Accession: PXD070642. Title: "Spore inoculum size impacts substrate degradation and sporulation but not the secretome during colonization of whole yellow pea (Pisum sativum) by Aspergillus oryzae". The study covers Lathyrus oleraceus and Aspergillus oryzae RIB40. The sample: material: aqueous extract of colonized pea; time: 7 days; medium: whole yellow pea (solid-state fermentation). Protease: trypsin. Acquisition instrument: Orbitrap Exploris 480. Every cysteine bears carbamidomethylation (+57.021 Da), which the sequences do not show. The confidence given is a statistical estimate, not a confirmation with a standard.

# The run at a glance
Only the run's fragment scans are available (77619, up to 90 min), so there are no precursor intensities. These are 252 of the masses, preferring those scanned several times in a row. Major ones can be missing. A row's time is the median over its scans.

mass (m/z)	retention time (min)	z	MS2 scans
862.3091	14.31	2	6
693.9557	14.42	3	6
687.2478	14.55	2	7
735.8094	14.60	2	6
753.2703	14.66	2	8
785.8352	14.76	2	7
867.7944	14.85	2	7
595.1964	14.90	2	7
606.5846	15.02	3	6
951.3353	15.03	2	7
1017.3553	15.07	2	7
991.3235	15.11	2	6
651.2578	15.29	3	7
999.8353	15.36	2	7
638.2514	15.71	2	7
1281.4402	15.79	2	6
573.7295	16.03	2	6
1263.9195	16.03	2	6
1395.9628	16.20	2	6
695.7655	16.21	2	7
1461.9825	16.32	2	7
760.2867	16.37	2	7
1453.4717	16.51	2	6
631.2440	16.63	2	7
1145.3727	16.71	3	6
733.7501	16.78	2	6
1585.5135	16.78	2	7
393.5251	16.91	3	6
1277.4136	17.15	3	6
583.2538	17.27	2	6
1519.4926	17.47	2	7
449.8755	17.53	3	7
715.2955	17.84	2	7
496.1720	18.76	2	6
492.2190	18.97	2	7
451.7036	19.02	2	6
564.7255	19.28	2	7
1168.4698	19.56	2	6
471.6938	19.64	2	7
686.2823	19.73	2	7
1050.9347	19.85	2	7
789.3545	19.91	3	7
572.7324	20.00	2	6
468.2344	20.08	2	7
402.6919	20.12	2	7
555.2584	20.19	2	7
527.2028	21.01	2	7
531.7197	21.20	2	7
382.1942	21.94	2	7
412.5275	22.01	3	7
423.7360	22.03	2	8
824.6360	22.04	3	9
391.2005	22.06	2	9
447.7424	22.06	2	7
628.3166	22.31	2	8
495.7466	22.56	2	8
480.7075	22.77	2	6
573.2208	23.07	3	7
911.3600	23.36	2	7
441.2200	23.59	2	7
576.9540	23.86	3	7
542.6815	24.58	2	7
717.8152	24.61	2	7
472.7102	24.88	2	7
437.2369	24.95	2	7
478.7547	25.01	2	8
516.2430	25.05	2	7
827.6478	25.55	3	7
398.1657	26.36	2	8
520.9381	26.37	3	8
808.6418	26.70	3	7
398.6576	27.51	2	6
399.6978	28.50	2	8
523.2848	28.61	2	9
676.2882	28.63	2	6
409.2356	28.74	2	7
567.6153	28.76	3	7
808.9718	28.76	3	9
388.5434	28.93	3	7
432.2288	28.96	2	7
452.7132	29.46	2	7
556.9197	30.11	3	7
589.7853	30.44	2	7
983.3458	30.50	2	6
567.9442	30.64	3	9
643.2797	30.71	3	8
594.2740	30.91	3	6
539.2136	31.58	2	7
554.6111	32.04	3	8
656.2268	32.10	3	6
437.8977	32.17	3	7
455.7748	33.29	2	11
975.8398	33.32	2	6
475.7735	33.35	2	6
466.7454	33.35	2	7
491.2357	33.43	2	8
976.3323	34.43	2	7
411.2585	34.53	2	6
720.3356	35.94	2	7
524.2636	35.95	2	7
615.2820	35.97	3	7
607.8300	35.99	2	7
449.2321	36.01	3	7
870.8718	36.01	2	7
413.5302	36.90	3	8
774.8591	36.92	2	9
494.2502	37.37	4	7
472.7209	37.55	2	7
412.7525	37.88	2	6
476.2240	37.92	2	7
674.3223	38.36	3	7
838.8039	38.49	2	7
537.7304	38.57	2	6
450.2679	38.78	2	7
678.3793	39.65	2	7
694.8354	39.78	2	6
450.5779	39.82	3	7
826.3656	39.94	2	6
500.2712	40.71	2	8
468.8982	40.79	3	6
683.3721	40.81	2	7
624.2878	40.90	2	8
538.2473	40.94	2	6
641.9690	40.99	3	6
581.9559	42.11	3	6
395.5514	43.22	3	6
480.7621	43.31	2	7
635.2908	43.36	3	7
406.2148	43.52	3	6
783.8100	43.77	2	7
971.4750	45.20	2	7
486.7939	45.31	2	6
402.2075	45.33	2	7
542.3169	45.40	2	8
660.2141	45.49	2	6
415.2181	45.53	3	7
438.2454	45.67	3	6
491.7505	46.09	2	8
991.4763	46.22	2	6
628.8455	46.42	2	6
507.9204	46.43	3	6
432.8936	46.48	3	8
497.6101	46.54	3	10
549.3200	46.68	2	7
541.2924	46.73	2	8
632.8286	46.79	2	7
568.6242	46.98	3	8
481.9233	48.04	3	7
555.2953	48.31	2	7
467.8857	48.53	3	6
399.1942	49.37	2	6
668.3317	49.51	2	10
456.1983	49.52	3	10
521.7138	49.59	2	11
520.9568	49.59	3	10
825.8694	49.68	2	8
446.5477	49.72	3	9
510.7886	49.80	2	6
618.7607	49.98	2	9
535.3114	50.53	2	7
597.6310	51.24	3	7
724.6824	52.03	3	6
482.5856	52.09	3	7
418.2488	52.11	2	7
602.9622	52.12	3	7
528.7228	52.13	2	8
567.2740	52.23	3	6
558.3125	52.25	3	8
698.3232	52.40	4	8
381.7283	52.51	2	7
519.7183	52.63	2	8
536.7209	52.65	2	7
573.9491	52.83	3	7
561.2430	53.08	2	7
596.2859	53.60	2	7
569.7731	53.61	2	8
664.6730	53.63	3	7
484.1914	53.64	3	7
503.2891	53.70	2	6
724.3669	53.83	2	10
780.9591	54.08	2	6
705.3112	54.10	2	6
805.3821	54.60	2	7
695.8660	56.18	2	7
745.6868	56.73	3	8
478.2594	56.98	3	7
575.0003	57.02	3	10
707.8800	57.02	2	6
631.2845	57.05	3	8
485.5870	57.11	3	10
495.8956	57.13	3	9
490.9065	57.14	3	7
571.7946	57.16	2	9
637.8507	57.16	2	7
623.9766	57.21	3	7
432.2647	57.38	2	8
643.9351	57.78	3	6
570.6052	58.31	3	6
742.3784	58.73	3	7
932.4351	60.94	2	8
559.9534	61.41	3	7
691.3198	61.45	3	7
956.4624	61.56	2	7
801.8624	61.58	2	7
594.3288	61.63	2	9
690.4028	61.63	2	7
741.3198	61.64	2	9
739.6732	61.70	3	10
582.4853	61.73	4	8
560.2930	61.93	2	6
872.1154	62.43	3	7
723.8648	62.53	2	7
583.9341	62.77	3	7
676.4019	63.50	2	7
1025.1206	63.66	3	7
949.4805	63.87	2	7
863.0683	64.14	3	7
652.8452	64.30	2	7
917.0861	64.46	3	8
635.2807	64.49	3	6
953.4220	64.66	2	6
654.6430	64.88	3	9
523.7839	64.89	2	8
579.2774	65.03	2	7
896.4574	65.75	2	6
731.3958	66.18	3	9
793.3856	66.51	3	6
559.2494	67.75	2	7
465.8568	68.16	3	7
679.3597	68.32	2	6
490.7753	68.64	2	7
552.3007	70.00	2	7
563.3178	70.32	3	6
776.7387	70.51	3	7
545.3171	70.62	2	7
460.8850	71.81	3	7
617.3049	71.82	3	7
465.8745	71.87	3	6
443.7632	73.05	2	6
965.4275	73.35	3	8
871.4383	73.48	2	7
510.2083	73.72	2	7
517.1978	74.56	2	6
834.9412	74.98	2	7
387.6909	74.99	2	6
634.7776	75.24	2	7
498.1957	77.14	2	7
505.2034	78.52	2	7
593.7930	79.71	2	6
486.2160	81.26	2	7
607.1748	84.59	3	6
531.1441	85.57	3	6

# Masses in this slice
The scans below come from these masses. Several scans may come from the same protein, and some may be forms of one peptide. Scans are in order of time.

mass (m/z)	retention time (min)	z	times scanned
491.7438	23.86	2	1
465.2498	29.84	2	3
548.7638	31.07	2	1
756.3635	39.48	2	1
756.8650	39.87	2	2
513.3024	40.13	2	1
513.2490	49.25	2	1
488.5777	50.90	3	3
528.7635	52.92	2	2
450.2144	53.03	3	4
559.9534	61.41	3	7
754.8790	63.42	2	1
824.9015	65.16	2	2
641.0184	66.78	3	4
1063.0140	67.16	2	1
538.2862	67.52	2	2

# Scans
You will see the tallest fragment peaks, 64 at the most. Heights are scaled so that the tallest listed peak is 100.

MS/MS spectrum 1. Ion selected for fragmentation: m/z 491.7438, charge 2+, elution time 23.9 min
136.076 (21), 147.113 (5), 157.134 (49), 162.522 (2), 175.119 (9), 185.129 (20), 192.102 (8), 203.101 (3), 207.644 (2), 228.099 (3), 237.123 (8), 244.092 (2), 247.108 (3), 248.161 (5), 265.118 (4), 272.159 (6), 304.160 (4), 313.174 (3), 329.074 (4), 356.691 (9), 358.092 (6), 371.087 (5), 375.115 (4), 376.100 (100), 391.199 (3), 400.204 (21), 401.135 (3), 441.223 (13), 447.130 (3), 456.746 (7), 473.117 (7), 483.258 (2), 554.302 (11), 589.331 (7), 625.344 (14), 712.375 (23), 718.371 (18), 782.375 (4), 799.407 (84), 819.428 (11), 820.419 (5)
Assigned peaks:
- y1, 175.12
- y2, 304.16
- y5, 589.33
- y6, 718.37
- y7, 819.43
- b2, 265.12
- b2-H2O, 247.11
- a2, 237.12
- Y immonium, 136.08
Peptide call: YTESVVER (prob. 85%); or other (prob. 15%)

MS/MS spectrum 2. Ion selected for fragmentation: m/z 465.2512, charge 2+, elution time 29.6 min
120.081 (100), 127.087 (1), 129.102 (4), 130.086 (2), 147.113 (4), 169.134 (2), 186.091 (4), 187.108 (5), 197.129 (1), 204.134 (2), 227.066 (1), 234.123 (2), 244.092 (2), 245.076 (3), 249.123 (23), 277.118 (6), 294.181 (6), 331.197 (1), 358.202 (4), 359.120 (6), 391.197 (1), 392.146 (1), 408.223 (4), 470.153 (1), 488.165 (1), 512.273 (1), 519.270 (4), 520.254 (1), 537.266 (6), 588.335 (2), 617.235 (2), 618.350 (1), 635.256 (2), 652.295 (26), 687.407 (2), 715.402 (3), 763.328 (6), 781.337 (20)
Assigned peaks:
- y1, 147.11
- y2, 204.13
- y5, 519.27
- y6, 618.35
- y7, 715.40
- y7(2+), 358.20
- b5, 512.27
- y1-H2O, 129.10
- y1-NH3, 130.09
- a2, 187.11
Peptide call: DVPVTVDGK (prob. 90%)

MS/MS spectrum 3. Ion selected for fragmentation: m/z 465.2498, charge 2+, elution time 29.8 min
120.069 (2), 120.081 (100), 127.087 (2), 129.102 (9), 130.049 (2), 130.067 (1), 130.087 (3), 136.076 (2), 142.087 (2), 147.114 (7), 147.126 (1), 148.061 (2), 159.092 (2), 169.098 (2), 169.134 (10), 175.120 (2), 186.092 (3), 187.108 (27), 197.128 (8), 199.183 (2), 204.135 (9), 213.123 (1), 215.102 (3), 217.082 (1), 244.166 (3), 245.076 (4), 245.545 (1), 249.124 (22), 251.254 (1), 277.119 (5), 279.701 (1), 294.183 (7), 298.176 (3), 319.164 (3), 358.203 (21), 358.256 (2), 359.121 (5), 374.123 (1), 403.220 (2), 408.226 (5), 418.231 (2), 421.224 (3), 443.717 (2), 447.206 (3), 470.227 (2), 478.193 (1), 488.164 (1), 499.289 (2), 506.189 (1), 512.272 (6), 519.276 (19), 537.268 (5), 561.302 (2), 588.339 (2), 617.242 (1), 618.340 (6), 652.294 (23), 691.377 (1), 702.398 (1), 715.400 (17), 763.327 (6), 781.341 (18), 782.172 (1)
The same precursor as scan 2 and at about the same time. Shared peaks include that scan's b5, y1, y2, y5, y6, y7 and y7(2+).
Assigned peaks:
- y1, 147.11
- y2, 204.14
- y3, 319.16
- y4, 418.23
- y5, 519.28
- y6, 618.34
- y7, 715.40
- y7(2+), 358.20
- b2, 215.10
- b5, 512.27
- y1-H2O, 129.10
- y1-NH3, 130.09
- a2, 187.11
- int. PVT, 298.18
Peptide call: DVPVTVDGK (prob. 99%)

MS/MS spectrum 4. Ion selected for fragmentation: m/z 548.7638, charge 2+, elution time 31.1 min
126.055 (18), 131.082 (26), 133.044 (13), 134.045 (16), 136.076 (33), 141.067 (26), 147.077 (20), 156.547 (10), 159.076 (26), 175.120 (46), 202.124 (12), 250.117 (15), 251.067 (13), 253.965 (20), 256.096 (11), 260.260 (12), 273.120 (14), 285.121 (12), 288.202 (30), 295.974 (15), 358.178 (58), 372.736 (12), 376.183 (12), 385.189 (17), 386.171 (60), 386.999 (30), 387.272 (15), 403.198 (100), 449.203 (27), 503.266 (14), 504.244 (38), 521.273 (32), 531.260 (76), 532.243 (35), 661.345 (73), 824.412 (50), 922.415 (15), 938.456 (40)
Assigned peaks:
- y1, 175.12
- y2, 288.20
- y3, 387.27
- y5, 661.35
- y6, 824.41
- y7, 938.46
- b2, 159.08
- b3, 273.12
- b8, 922.42
- b2-H2O, 141.07
- b3-NH3, 256.10
- a2, 131.08
- C(cam) immonium, 133.04
- Y immonium, 136.08
Peptide call: GTNYNCVIR (prob. 99%)

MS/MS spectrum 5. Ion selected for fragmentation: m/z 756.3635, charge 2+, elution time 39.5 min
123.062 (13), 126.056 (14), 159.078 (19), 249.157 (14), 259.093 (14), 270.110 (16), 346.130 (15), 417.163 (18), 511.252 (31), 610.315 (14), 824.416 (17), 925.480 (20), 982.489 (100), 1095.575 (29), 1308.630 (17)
Assigned peaks:
- y4, 511.25
- y5, 610.32
- y7, 824.42
- y8, 925.48
- y9, 982.49
- y10, 1095.58
- b2, 159.08
- b4, 417.16
- b3-H2O, 270.11
- int. EE, 259.09
Peptide call: ASEELGTDVVYNSK (prob. 99%)

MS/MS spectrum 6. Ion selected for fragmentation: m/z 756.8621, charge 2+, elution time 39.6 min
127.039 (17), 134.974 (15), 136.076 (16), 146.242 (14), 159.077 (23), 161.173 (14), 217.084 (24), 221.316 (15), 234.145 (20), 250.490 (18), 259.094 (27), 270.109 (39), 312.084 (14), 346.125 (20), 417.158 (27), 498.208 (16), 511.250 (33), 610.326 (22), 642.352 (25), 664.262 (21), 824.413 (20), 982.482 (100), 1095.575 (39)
Assigned peaks:
- y2, 234.15
- y4, 511.25
- y5, 610.33
- y7, 824.41
- y9, 982.48
- y10, 1095.58
- b2, 159.08
- b4, 417.16
- b3-H2O, 270.11
- int. SE, 217.08
- int. EE, 259.09
- int. SEE, 346.13
- Y immonium, 136.08
Peptide call: ASEELGTDVVYNSK via the M+1 peak (prob. 99%)

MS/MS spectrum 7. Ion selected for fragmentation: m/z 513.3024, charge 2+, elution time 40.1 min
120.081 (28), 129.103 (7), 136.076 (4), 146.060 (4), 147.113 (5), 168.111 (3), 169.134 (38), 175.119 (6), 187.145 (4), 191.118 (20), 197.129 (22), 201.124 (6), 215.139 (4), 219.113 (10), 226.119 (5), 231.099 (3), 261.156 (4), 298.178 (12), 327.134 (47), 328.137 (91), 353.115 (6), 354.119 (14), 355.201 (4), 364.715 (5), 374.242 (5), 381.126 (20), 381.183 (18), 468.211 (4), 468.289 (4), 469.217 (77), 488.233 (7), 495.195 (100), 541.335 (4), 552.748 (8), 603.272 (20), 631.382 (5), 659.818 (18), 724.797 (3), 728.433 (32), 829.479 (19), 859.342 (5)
Assigned peaks:
- y1, 147.11
- y2, 261.16
- y3, 374.24
- y6, 631.38
- y7, 728.43
- y7(2+), 364.72
- y8, 829.48
- b2, 197.13
- b3, 298.18
- y1-H2O, 129.10
- a2, 169.13
- int. VTPG, 355.20
Peptide call: PVTPGSLINK (prob. 99%)

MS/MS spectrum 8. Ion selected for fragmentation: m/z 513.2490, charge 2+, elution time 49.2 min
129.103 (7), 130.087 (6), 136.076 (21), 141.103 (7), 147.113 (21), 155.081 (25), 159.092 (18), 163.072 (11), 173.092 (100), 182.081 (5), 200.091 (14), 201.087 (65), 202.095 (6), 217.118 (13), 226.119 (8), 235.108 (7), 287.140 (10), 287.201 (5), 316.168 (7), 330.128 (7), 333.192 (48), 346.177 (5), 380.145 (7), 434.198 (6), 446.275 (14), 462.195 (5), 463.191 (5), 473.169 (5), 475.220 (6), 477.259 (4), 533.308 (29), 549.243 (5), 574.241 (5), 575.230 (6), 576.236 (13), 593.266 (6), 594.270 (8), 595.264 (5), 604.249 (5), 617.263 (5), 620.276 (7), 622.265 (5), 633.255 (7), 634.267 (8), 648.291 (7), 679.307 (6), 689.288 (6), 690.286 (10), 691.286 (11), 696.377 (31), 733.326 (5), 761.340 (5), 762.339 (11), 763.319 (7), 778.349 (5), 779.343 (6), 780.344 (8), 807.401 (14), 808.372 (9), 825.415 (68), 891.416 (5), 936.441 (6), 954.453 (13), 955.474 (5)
Assigned peaks:
- y1, 147.11
- y2, 333.19
- y3, 446.28
- y4, 533.31
- y5, 696.38
- y6, 825.42
- y7, 954.45
- b2, 201.09
- b3, 330.13
- y1-H2O, 129.10
- y1-NH3, 130.09
- y2-NH3, 316.17
- y6-H2O, 807.40
- y7-H2O, 936.44
- a2, 173.09
- int. EYS, 380.15
- Y immonium, 136.08
- W immonium, 159.09
Peptide call: AEEYSLWK (prob. 99%)

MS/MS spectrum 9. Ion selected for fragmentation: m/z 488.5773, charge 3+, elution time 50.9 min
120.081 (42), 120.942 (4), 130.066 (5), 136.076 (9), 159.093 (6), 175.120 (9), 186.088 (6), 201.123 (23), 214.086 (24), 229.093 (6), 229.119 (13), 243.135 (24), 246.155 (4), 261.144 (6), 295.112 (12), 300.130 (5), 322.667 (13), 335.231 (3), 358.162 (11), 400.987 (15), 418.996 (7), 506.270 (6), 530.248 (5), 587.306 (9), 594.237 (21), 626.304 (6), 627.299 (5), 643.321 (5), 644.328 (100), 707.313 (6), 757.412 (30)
Assigned peaks:
- y1, 175.12
- y2, 246.16
- y5, 587.31
- y6, 644.33
- y6(2+), 322.67
- y7, 757.41
- b2, 295.11
- b5, 594.24
- b6, 707.31
- y6-NH3, 627.30
- b6-CH4SO, 643.32
- int. AN, 186.09
- int. NN, 229.09
- int. ANN, 300.13
- F immonium, 120.08
Peptide call: FM[+15.9949]ANNLIGGFHAR (prob. 99%)

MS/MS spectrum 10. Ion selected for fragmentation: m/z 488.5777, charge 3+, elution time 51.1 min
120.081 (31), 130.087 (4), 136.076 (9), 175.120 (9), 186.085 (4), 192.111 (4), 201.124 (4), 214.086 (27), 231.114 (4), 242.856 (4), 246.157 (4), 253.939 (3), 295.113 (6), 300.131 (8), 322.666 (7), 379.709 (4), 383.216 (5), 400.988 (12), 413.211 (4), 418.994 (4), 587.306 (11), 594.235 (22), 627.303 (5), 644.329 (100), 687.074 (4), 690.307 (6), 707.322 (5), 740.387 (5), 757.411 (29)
The same precursor as scan 9 and at about the same time. The peaks in common include scan 9's b5, b6, y1, y2, y5, y6, y6(2+) and y7.
Assigned peaks:
- y1, 175.12
- y2, 246.16
- y3, 383.22
- y3(2+), 192.11
- y5, 587.31
- y6, 644.33
- y6(2+), 322.67
- y7, 757.41
- b2, 295.11
- b5, 594.24
- b6, 707.32
- y6-NH3, 627.30
- y7-NH3, 740.39
- b2-CH4SO, 231.11
- int. ANN, 300.13
- F immonium, 120.08
Peptide call: FM[+15.9949]ANNLIGGFHAR (prob. 99%)

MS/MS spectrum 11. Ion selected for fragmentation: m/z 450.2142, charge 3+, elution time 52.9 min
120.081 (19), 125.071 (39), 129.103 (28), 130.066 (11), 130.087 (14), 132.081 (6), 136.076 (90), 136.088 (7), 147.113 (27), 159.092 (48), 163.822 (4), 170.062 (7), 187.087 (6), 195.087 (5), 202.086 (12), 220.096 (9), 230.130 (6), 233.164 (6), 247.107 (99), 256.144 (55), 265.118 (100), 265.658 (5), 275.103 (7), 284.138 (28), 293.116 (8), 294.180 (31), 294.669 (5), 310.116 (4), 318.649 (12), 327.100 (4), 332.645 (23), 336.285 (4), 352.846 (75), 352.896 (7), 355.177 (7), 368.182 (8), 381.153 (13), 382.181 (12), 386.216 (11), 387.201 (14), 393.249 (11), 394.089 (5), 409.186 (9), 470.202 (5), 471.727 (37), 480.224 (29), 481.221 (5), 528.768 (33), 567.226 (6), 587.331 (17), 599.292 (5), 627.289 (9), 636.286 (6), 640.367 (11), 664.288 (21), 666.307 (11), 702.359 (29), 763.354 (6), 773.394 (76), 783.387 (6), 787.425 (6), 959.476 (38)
Assigned peaks:
- y1, 147.11
- y2, 294.18
- y3, 393.25
- y4(2+), 265.66
- y5, 587.33
- y6, 702.36
- y7, 773.39
- y7(2+), 387.20
- y8, 959.48
- y9(2+), 528.77
- y9(3+), 352.85
- b2, 293.12
- y1-H2O, 129.10
- y1-NH3, 130.09
- y8-NH3(2+), 471.73
- b2-H2O, 275.10
- a2, 265.12
- int. GH, 195.09
- int. PW-CO, 256.14
- int. PW, 284.14
- int. DGH, 310.12
- int. PWA, 355.18
- int. ADGH, 381.15
- int. DGHV, 409.19
- int. PWAD, 470.20
- int. PWADGH, 664.29
- F immonium, 120.08
- Y immonium, 136.08
- W immonium, 159.09
Peptide call: EYPWADGHVFK (prob. 99%)

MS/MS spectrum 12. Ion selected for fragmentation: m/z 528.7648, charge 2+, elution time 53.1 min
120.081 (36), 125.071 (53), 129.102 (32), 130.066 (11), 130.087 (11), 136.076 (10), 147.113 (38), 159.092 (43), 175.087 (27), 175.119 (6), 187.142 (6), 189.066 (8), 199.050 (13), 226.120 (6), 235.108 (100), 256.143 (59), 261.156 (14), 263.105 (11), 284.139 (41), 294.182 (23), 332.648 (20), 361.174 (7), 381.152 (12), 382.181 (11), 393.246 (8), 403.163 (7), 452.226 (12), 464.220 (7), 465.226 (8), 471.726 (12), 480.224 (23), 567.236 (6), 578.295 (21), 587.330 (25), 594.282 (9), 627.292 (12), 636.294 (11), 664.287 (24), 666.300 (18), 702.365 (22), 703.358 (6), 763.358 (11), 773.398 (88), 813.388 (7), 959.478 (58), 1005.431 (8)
Relative to scan 11, this peptide measures about 292.11 Da lighter. Shared peaks include scan 11's y1, y2, y3, y5, y6, y7 and y8.
Assigned peaks:
- y1, 147.11
- y2, 294.18
- y3, 393.25
- y5, 587.33
- y6, 702.37
- y7, 773.40
- y8, 959.48
- b2, 284.14
- b6, 664.29
- b6(2+), 332.65
- b7, 763.36
- b7(2+), 382.18
- y1-H2O, 129.10
- y1-NH3, 130.09
- y8-NH3(2+), 471.73
- a2, 256.14
- a6, 636.29
- int. ADGH, 381.15
- F immonium, 120.08
- W immonium, 159.09
Peptide call: PWADGHVFK (prob. 99%)

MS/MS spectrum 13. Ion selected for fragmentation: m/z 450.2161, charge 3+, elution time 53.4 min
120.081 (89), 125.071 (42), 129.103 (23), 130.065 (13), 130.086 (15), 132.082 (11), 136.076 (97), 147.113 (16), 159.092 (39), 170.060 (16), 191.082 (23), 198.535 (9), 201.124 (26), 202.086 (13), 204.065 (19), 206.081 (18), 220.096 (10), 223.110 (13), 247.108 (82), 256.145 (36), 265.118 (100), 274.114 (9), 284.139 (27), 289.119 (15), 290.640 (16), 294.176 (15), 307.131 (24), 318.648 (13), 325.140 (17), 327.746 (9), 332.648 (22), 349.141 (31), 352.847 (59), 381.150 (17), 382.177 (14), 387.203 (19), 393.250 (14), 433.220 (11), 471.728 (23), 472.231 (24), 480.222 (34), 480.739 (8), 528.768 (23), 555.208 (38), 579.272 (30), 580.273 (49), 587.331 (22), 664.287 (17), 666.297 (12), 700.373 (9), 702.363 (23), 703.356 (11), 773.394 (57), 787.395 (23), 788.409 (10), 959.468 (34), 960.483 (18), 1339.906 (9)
The same precursor as scan 11 and at about the same time. Shared peaks include that scan's y3, y5, y6, y7, y7(2+), y8, y9(2+) and y9(3+).
Assigned peaks:
- y1, 147.11
- y2, 294.18
- y3, 393.25
- y5, 587.33
- y6, 702.36
- y7, 773.39
- y7(2+), 387.20
- y8, 959.47
- y9(2+), 528.77
- y9(3+), 352.85
- y1-H2O, 129.10
- y1-NH3, 130.09
- y8-NH3(2+), 471.73
- a2, 265.12
- int. ADGH, 381.15
- int. PWADGH, 664.29
- F immonium, 120.08
- Y immonium, 136.08
- W immonium, 159.09
- y8-NH3(2+) M+1, 472.23
Peptide call: EYPWADGHVFK (prob. 99%)

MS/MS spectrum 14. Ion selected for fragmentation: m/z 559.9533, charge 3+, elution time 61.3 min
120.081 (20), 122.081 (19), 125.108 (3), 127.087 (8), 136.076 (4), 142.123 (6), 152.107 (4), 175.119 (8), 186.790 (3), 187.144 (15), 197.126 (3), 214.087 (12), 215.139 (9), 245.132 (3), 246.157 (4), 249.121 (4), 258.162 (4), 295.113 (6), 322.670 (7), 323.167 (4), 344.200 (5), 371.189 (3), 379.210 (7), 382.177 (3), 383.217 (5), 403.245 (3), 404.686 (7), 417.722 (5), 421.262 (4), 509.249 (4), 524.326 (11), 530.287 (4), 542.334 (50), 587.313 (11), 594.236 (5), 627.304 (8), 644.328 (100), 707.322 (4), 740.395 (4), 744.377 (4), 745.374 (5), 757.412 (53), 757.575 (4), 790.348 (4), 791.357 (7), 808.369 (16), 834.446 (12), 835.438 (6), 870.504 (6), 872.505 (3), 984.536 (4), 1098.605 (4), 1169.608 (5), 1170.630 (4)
Compared with scan 10, the neutral mass is about 214.13 Da heavier. The peaks in common include that scan's y1, y2, y3, y5, y6, y6(2+) and y7. Shifted by that mass: that scan's b2 to 509.25 (b4 here), b5 to 808.37 (b7 here).
Assigned peaks:
- y1, 175.12
- y2, 246.16
- y3, 383.22
- y4, 530.29
- y5, 587.31
- y6, 644.33
- y6(2+), 322.67
- y7, 757.41
- y7(2+), 379.21
- y8, 870.50
- y9, 984.54
- y11, 1169.61
- b2, 215.14
- b4, 509.25
- b7, 808.37
- y6-NH3, 627.30
- y7-NH3, 740.40
- b2-H2O, 197.13
- b3-H2O, 344.20
- b7-H2O, 790.35
- a2, 187.14
- int. FM[+15.9949], 295.11
- F immonium, 120.08
Peptide call: LTFM[+15.9949]ANNLIGGFHAR (prob. 99%)

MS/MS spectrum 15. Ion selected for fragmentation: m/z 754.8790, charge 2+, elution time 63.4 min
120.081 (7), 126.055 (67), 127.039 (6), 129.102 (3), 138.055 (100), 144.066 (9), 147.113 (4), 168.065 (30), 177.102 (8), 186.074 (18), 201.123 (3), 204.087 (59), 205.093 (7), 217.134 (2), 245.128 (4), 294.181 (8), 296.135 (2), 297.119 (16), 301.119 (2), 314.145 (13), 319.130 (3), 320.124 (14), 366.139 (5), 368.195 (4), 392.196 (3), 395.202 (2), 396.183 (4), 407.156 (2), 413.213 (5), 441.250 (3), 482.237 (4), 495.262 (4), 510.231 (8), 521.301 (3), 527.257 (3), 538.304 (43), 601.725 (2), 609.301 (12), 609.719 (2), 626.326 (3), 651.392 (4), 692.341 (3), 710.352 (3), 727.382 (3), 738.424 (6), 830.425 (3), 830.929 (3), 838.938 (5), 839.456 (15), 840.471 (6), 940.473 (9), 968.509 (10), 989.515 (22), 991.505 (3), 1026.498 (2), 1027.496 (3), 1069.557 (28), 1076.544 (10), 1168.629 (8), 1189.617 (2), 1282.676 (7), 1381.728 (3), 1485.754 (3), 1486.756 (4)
Assigned peaks:
- y1, 147.11
- y9, 989.52
- y9(2+), 495.26
- y10, 1076.54
- y11, 1189.62
- b3, 320.12
- y1-H2O, 129.10
- a2, 177.10
- F immonium, 120.08
Peptide call: GFDLSPEEISLSSK (prob. 90%)

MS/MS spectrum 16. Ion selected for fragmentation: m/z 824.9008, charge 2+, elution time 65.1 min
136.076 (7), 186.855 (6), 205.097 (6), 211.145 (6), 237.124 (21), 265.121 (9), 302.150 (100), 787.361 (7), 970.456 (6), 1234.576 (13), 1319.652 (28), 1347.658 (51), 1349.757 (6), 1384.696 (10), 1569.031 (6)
Assigned peaks:
- y1, 205.10
- y2, 302.15
- y12, 1384.70
- b2, 265.12
- b11, 1234.58
- b12, 1347.66
- a2, 237.12
- int. LP, 211.15
- Y immonium, 136.08
Peptide call: TYSNEDTRPVALPW (prob. 90%)

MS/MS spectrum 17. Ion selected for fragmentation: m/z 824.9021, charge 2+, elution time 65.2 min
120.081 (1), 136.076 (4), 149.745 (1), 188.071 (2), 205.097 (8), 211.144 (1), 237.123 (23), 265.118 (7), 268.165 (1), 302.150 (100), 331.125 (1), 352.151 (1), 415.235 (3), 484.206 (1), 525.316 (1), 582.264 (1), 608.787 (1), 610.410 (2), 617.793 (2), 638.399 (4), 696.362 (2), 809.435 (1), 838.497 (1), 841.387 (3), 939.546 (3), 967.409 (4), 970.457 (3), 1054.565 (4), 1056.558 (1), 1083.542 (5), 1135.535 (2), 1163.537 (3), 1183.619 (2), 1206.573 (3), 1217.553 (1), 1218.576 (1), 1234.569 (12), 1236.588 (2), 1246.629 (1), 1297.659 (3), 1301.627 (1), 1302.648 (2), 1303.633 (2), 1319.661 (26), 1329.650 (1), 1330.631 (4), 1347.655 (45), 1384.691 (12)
Same precursor as scan 16 and at about the same time. Shared peaks include scan 16's b2, b11, b12, y1, y2 and y12.
Assigned peaks:
- y1, 205.10
- y2, 302.15
- y3, 415.24
- y7, 838.50
- y8, 939.55
- y9, 1054.57
- y10, 1183.62
- y11, 1297.66
- y12, 1384.69
- b2, 265.12
- b3, 352.15
- b8, 967.41
- b8(2+), 484.21
- b10, 1163.54
- b10(2+), 582.26
- b11, 1234.57
- b11(2+), 617.79
- b12, 1347.66
- b11-NH3, 1217.55
- b11-H2O(2+), 608.79
- b12-H2O, 1329.65
- b12-NH3, 1330.63
- a2, 237.12
- a10, 1135.54
- a11, 1206.57
- a12, 1319.66
- int. LP, 211.14
- int. PVA, 268.17
- int. SNE, 331.13
- Y immonium, 136.08
Peptide call: TYSNEDTRPVALPW (prob. 99%)

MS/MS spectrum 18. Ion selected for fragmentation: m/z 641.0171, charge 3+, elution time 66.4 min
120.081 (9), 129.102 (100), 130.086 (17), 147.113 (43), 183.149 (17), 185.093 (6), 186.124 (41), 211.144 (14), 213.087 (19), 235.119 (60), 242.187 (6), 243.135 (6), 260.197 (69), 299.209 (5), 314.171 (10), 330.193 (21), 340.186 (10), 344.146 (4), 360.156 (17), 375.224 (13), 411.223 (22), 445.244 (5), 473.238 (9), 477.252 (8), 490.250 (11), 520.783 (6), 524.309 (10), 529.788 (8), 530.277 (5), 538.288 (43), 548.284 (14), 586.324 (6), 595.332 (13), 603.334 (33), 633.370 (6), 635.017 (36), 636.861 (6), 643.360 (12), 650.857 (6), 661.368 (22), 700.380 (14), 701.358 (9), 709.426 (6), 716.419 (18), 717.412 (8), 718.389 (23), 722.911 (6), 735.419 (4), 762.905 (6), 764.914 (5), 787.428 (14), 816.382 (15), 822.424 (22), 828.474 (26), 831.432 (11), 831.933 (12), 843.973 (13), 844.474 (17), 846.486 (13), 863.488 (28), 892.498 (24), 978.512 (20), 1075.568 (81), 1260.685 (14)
Assigned peaks:
- y1, 147.11
- y2, 260.20
- y3, 375.22
- y4, 490.25
- y5, 603.33
- y6, 716.42
- y7, 863.49
- y8, 978.51
- y9, 1075.57
- y9(2+), 538.29
- y11, 1260.69
- y13(2+), 722.91
- y14(2+), 787.43
- y15(2+), 843.97
- y16(2+), 892.50
- y16(3+), 595.33
- b2, 235.12
- b5, 548.28
- b6, 661.37
- b7, 718.39
- b8, 846.49
- b10(2+), 529.79
- b15(2+), 831.43
- y1-H2O, 129.10
- y1-NH3, 130.09
- y2-H2O, 242.19
- b3-H2O, 330.19
- b5-H2O, 530.28
- b6-H2O, 643.36
- b7-H2O, 700.38
- b8-H2O, 828.47
- b10-H2O(2+), 520.78
- b12-H2O(2+), 650.86
- b14-H2O(2+), 764.91
- b15-H2O(2+), 822.42
- a6, 633.37
- precursor-H2O(3+), 635.02
- int. PL-CO, 183.15
- int. PD-CO, 185.09
- int. GK, 186.12
- int. PL, 211.14
- int. PD, 213.09
- int. LE, 243.14
- int. LGK, 299.21
- int. LEA, 314.17
- int. PLE, 340.19
- int. LDD, 344.15
- int. PDF, 360.16
- int. PLEA, 411.22
- int. PDFI, 473.24
- int. PLEAL, 524.31
- int. PDFIL, 586.32
- F immonium, 120.08
- b15(2+) M+1, 831.93
- y15(2+) M+1, 844.47
Peptide call: HPLEALGKPDFILDDLK (prob. 99%)

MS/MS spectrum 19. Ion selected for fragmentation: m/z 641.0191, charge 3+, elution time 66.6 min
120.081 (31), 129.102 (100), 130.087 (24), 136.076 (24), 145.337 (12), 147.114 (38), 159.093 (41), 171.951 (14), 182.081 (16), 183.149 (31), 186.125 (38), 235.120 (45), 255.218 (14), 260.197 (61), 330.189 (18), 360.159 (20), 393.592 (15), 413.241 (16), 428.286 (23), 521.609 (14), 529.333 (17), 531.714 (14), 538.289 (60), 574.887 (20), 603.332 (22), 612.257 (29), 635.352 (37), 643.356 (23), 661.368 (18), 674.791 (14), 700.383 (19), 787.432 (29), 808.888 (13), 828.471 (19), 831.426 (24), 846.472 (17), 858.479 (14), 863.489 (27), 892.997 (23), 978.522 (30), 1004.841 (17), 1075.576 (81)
Same precursor as scan 18 and at about the same time. Shared peaks include that scan's y1, y2, y5, y7, y8, y9, y9(2+) and y14(2+).
Assigned peaks:
- y1, 147.11
- y2, 260.20
- y5, 603.33
- y7, 863.49
- y8, 978.52
- y9, 1075.58
- y9(2+), 538.29
- y14(2+), 787.43
- b2, 235.12
- b6, 661.37
- b8, 846.47
- b15(2+), 831.43
- y1-H2O, 129.10
- y1-NH3, 130.09
- b3-H2O, 330.19
- b6-H2O, 643.36
- b7-H2O, 700.38
- b8-H2O, 828.47
- precursor-NH3(3+), 635.35
- int. GK, 186.13
- int. PDF, 360.16
- F immonium, 120.08
Peptide call: HPLEALGKPDFILDDLK (prob. 99%)

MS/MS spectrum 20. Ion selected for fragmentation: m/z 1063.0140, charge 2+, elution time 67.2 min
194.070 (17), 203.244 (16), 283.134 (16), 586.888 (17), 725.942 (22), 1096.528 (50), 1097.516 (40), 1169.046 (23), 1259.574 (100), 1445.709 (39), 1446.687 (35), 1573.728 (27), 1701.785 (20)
Assigned peaks:
- y10, 1259.57
- y13, 1573.73
- y15, 1701.79
Peptide call: YLFGAQSVYGTNYNCVIR (prob. 90%)

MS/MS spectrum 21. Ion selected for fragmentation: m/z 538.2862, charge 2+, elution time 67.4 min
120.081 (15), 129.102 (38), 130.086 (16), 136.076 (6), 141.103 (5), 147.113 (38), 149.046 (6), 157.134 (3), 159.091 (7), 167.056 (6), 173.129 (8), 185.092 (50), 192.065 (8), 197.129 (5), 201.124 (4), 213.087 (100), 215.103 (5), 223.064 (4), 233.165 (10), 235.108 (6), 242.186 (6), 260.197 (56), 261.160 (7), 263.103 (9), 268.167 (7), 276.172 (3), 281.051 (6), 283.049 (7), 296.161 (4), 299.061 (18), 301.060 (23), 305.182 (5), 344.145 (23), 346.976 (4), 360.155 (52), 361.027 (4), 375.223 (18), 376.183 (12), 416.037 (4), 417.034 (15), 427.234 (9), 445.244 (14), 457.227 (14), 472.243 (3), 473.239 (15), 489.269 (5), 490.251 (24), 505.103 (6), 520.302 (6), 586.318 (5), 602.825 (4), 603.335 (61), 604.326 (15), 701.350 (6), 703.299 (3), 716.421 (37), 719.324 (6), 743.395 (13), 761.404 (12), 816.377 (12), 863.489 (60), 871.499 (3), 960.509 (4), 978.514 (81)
Against scan 18, the neutral mass is about 845.47 Da lighter. The peaks in common include that scan's y1, y2, y3, y4, y5, y6, y7 and y8.
Assigned peaks:
- y1, 147.11
- y2, 260.20
- y3, 375.22
- y4, 490.25
- y5, 603.34
- y6, 716.42
- y7, 863.49
- y8, 978.51
- b2, 213.09
- b3, 360.16
- b4, 473.24
- b5, 586.32
- b6, 701.35
- b7, 816.38
- y1-H2O, 129.10
- y1-NH3, 130.09
- y2-H2O, 242.19
- y4-H2O, 472.24
- y8-H2O, 960.51
- a2, 185.09
- a4, 445.24
- int. FI-CO, 233.17
- int. DF-CO, 235.11
- int. FI, 261.16
- int. DF, 263.10
- int. LDD, 344.15
- int. DFI, 376.18
- int. ILDD, 457.23
- int. DFIL, 489.27
- F immonium, 120.08
Peptide call: PDFILDDLK (prob. 99%)

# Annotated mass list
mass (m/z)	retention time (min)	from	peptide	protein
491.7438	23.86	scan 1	YTESVVER	DNA, SC113 (Q2U711)
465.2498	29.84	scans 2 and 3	DVPVTVDGK	DNA, SC111 (Q2U9C1)
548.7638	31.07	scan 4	GTNYNCVIR	DNA, SC111 (Q2U9C1)
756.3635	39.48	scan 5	ASEELGTDVVYNSK	DNA, SC113 (Q2U711)
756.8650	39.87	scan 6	ASEELGTDVVYNSK via the M+1 peak	DNA, SC113 (Q2U711)
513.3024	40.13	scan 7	PVTPGSLINK	DNA, SC113 (Q2U711)
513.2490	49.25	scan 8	AEEYSLWK	DNA, SC111 (Q2U9C1)
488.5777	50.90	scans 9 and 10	FM[+15.9949]ANNLIGGFHAR	DNA, SC111 (Q2U9C1)
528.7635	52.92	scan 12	PWADGHVFK	DNA, SC111 (Q2U9C1)
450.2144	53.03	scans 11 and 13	EYPWADGHVFK	DNA, SC111 (Q2U9C1)
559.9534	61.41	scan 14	LTFM[+15.9949]ANNLIGGFHAR	DNA, SC111 (Q2U9C1)
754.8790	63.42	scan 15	GFDLSPEEISLSSK	DNA, SC113 (Q2U711)
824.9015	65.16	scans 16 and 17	TYSNEDTRPVALPW	DNA, SC111 (Q2U9C1)
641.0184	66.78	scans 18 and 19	HPLEALGKPDFILDDLK	DNA, SC111 (Q2U9C1)
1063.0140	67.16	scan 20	YLFGAQSVYGTNYNCVIR	DNA, SC111 (Q2U9C1)
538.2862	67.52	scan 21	PDFILDDLK	DNA, SC111 (Q2U9C1)

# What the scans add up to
- Scans 1, 5, 6, 7 and 15: 4 peptides of DNA, SC113 (AO090120000014, Q2U711). These scans cover residues 115-124, 244-257, 300-313 and 458-465 of its 470 residues.
- Scans 2, 3, 4, 8, 9, 10, 11, 12, 13, 14, 16, 17, 18, 19, 20 and 21: 11 peptides of DNA, SC111 (AO090701000089, Q2U9C1). These scans cover residues 251-267, 269-282, 289-296, 307-321, 328-345 and 391-410 of its 410 residues.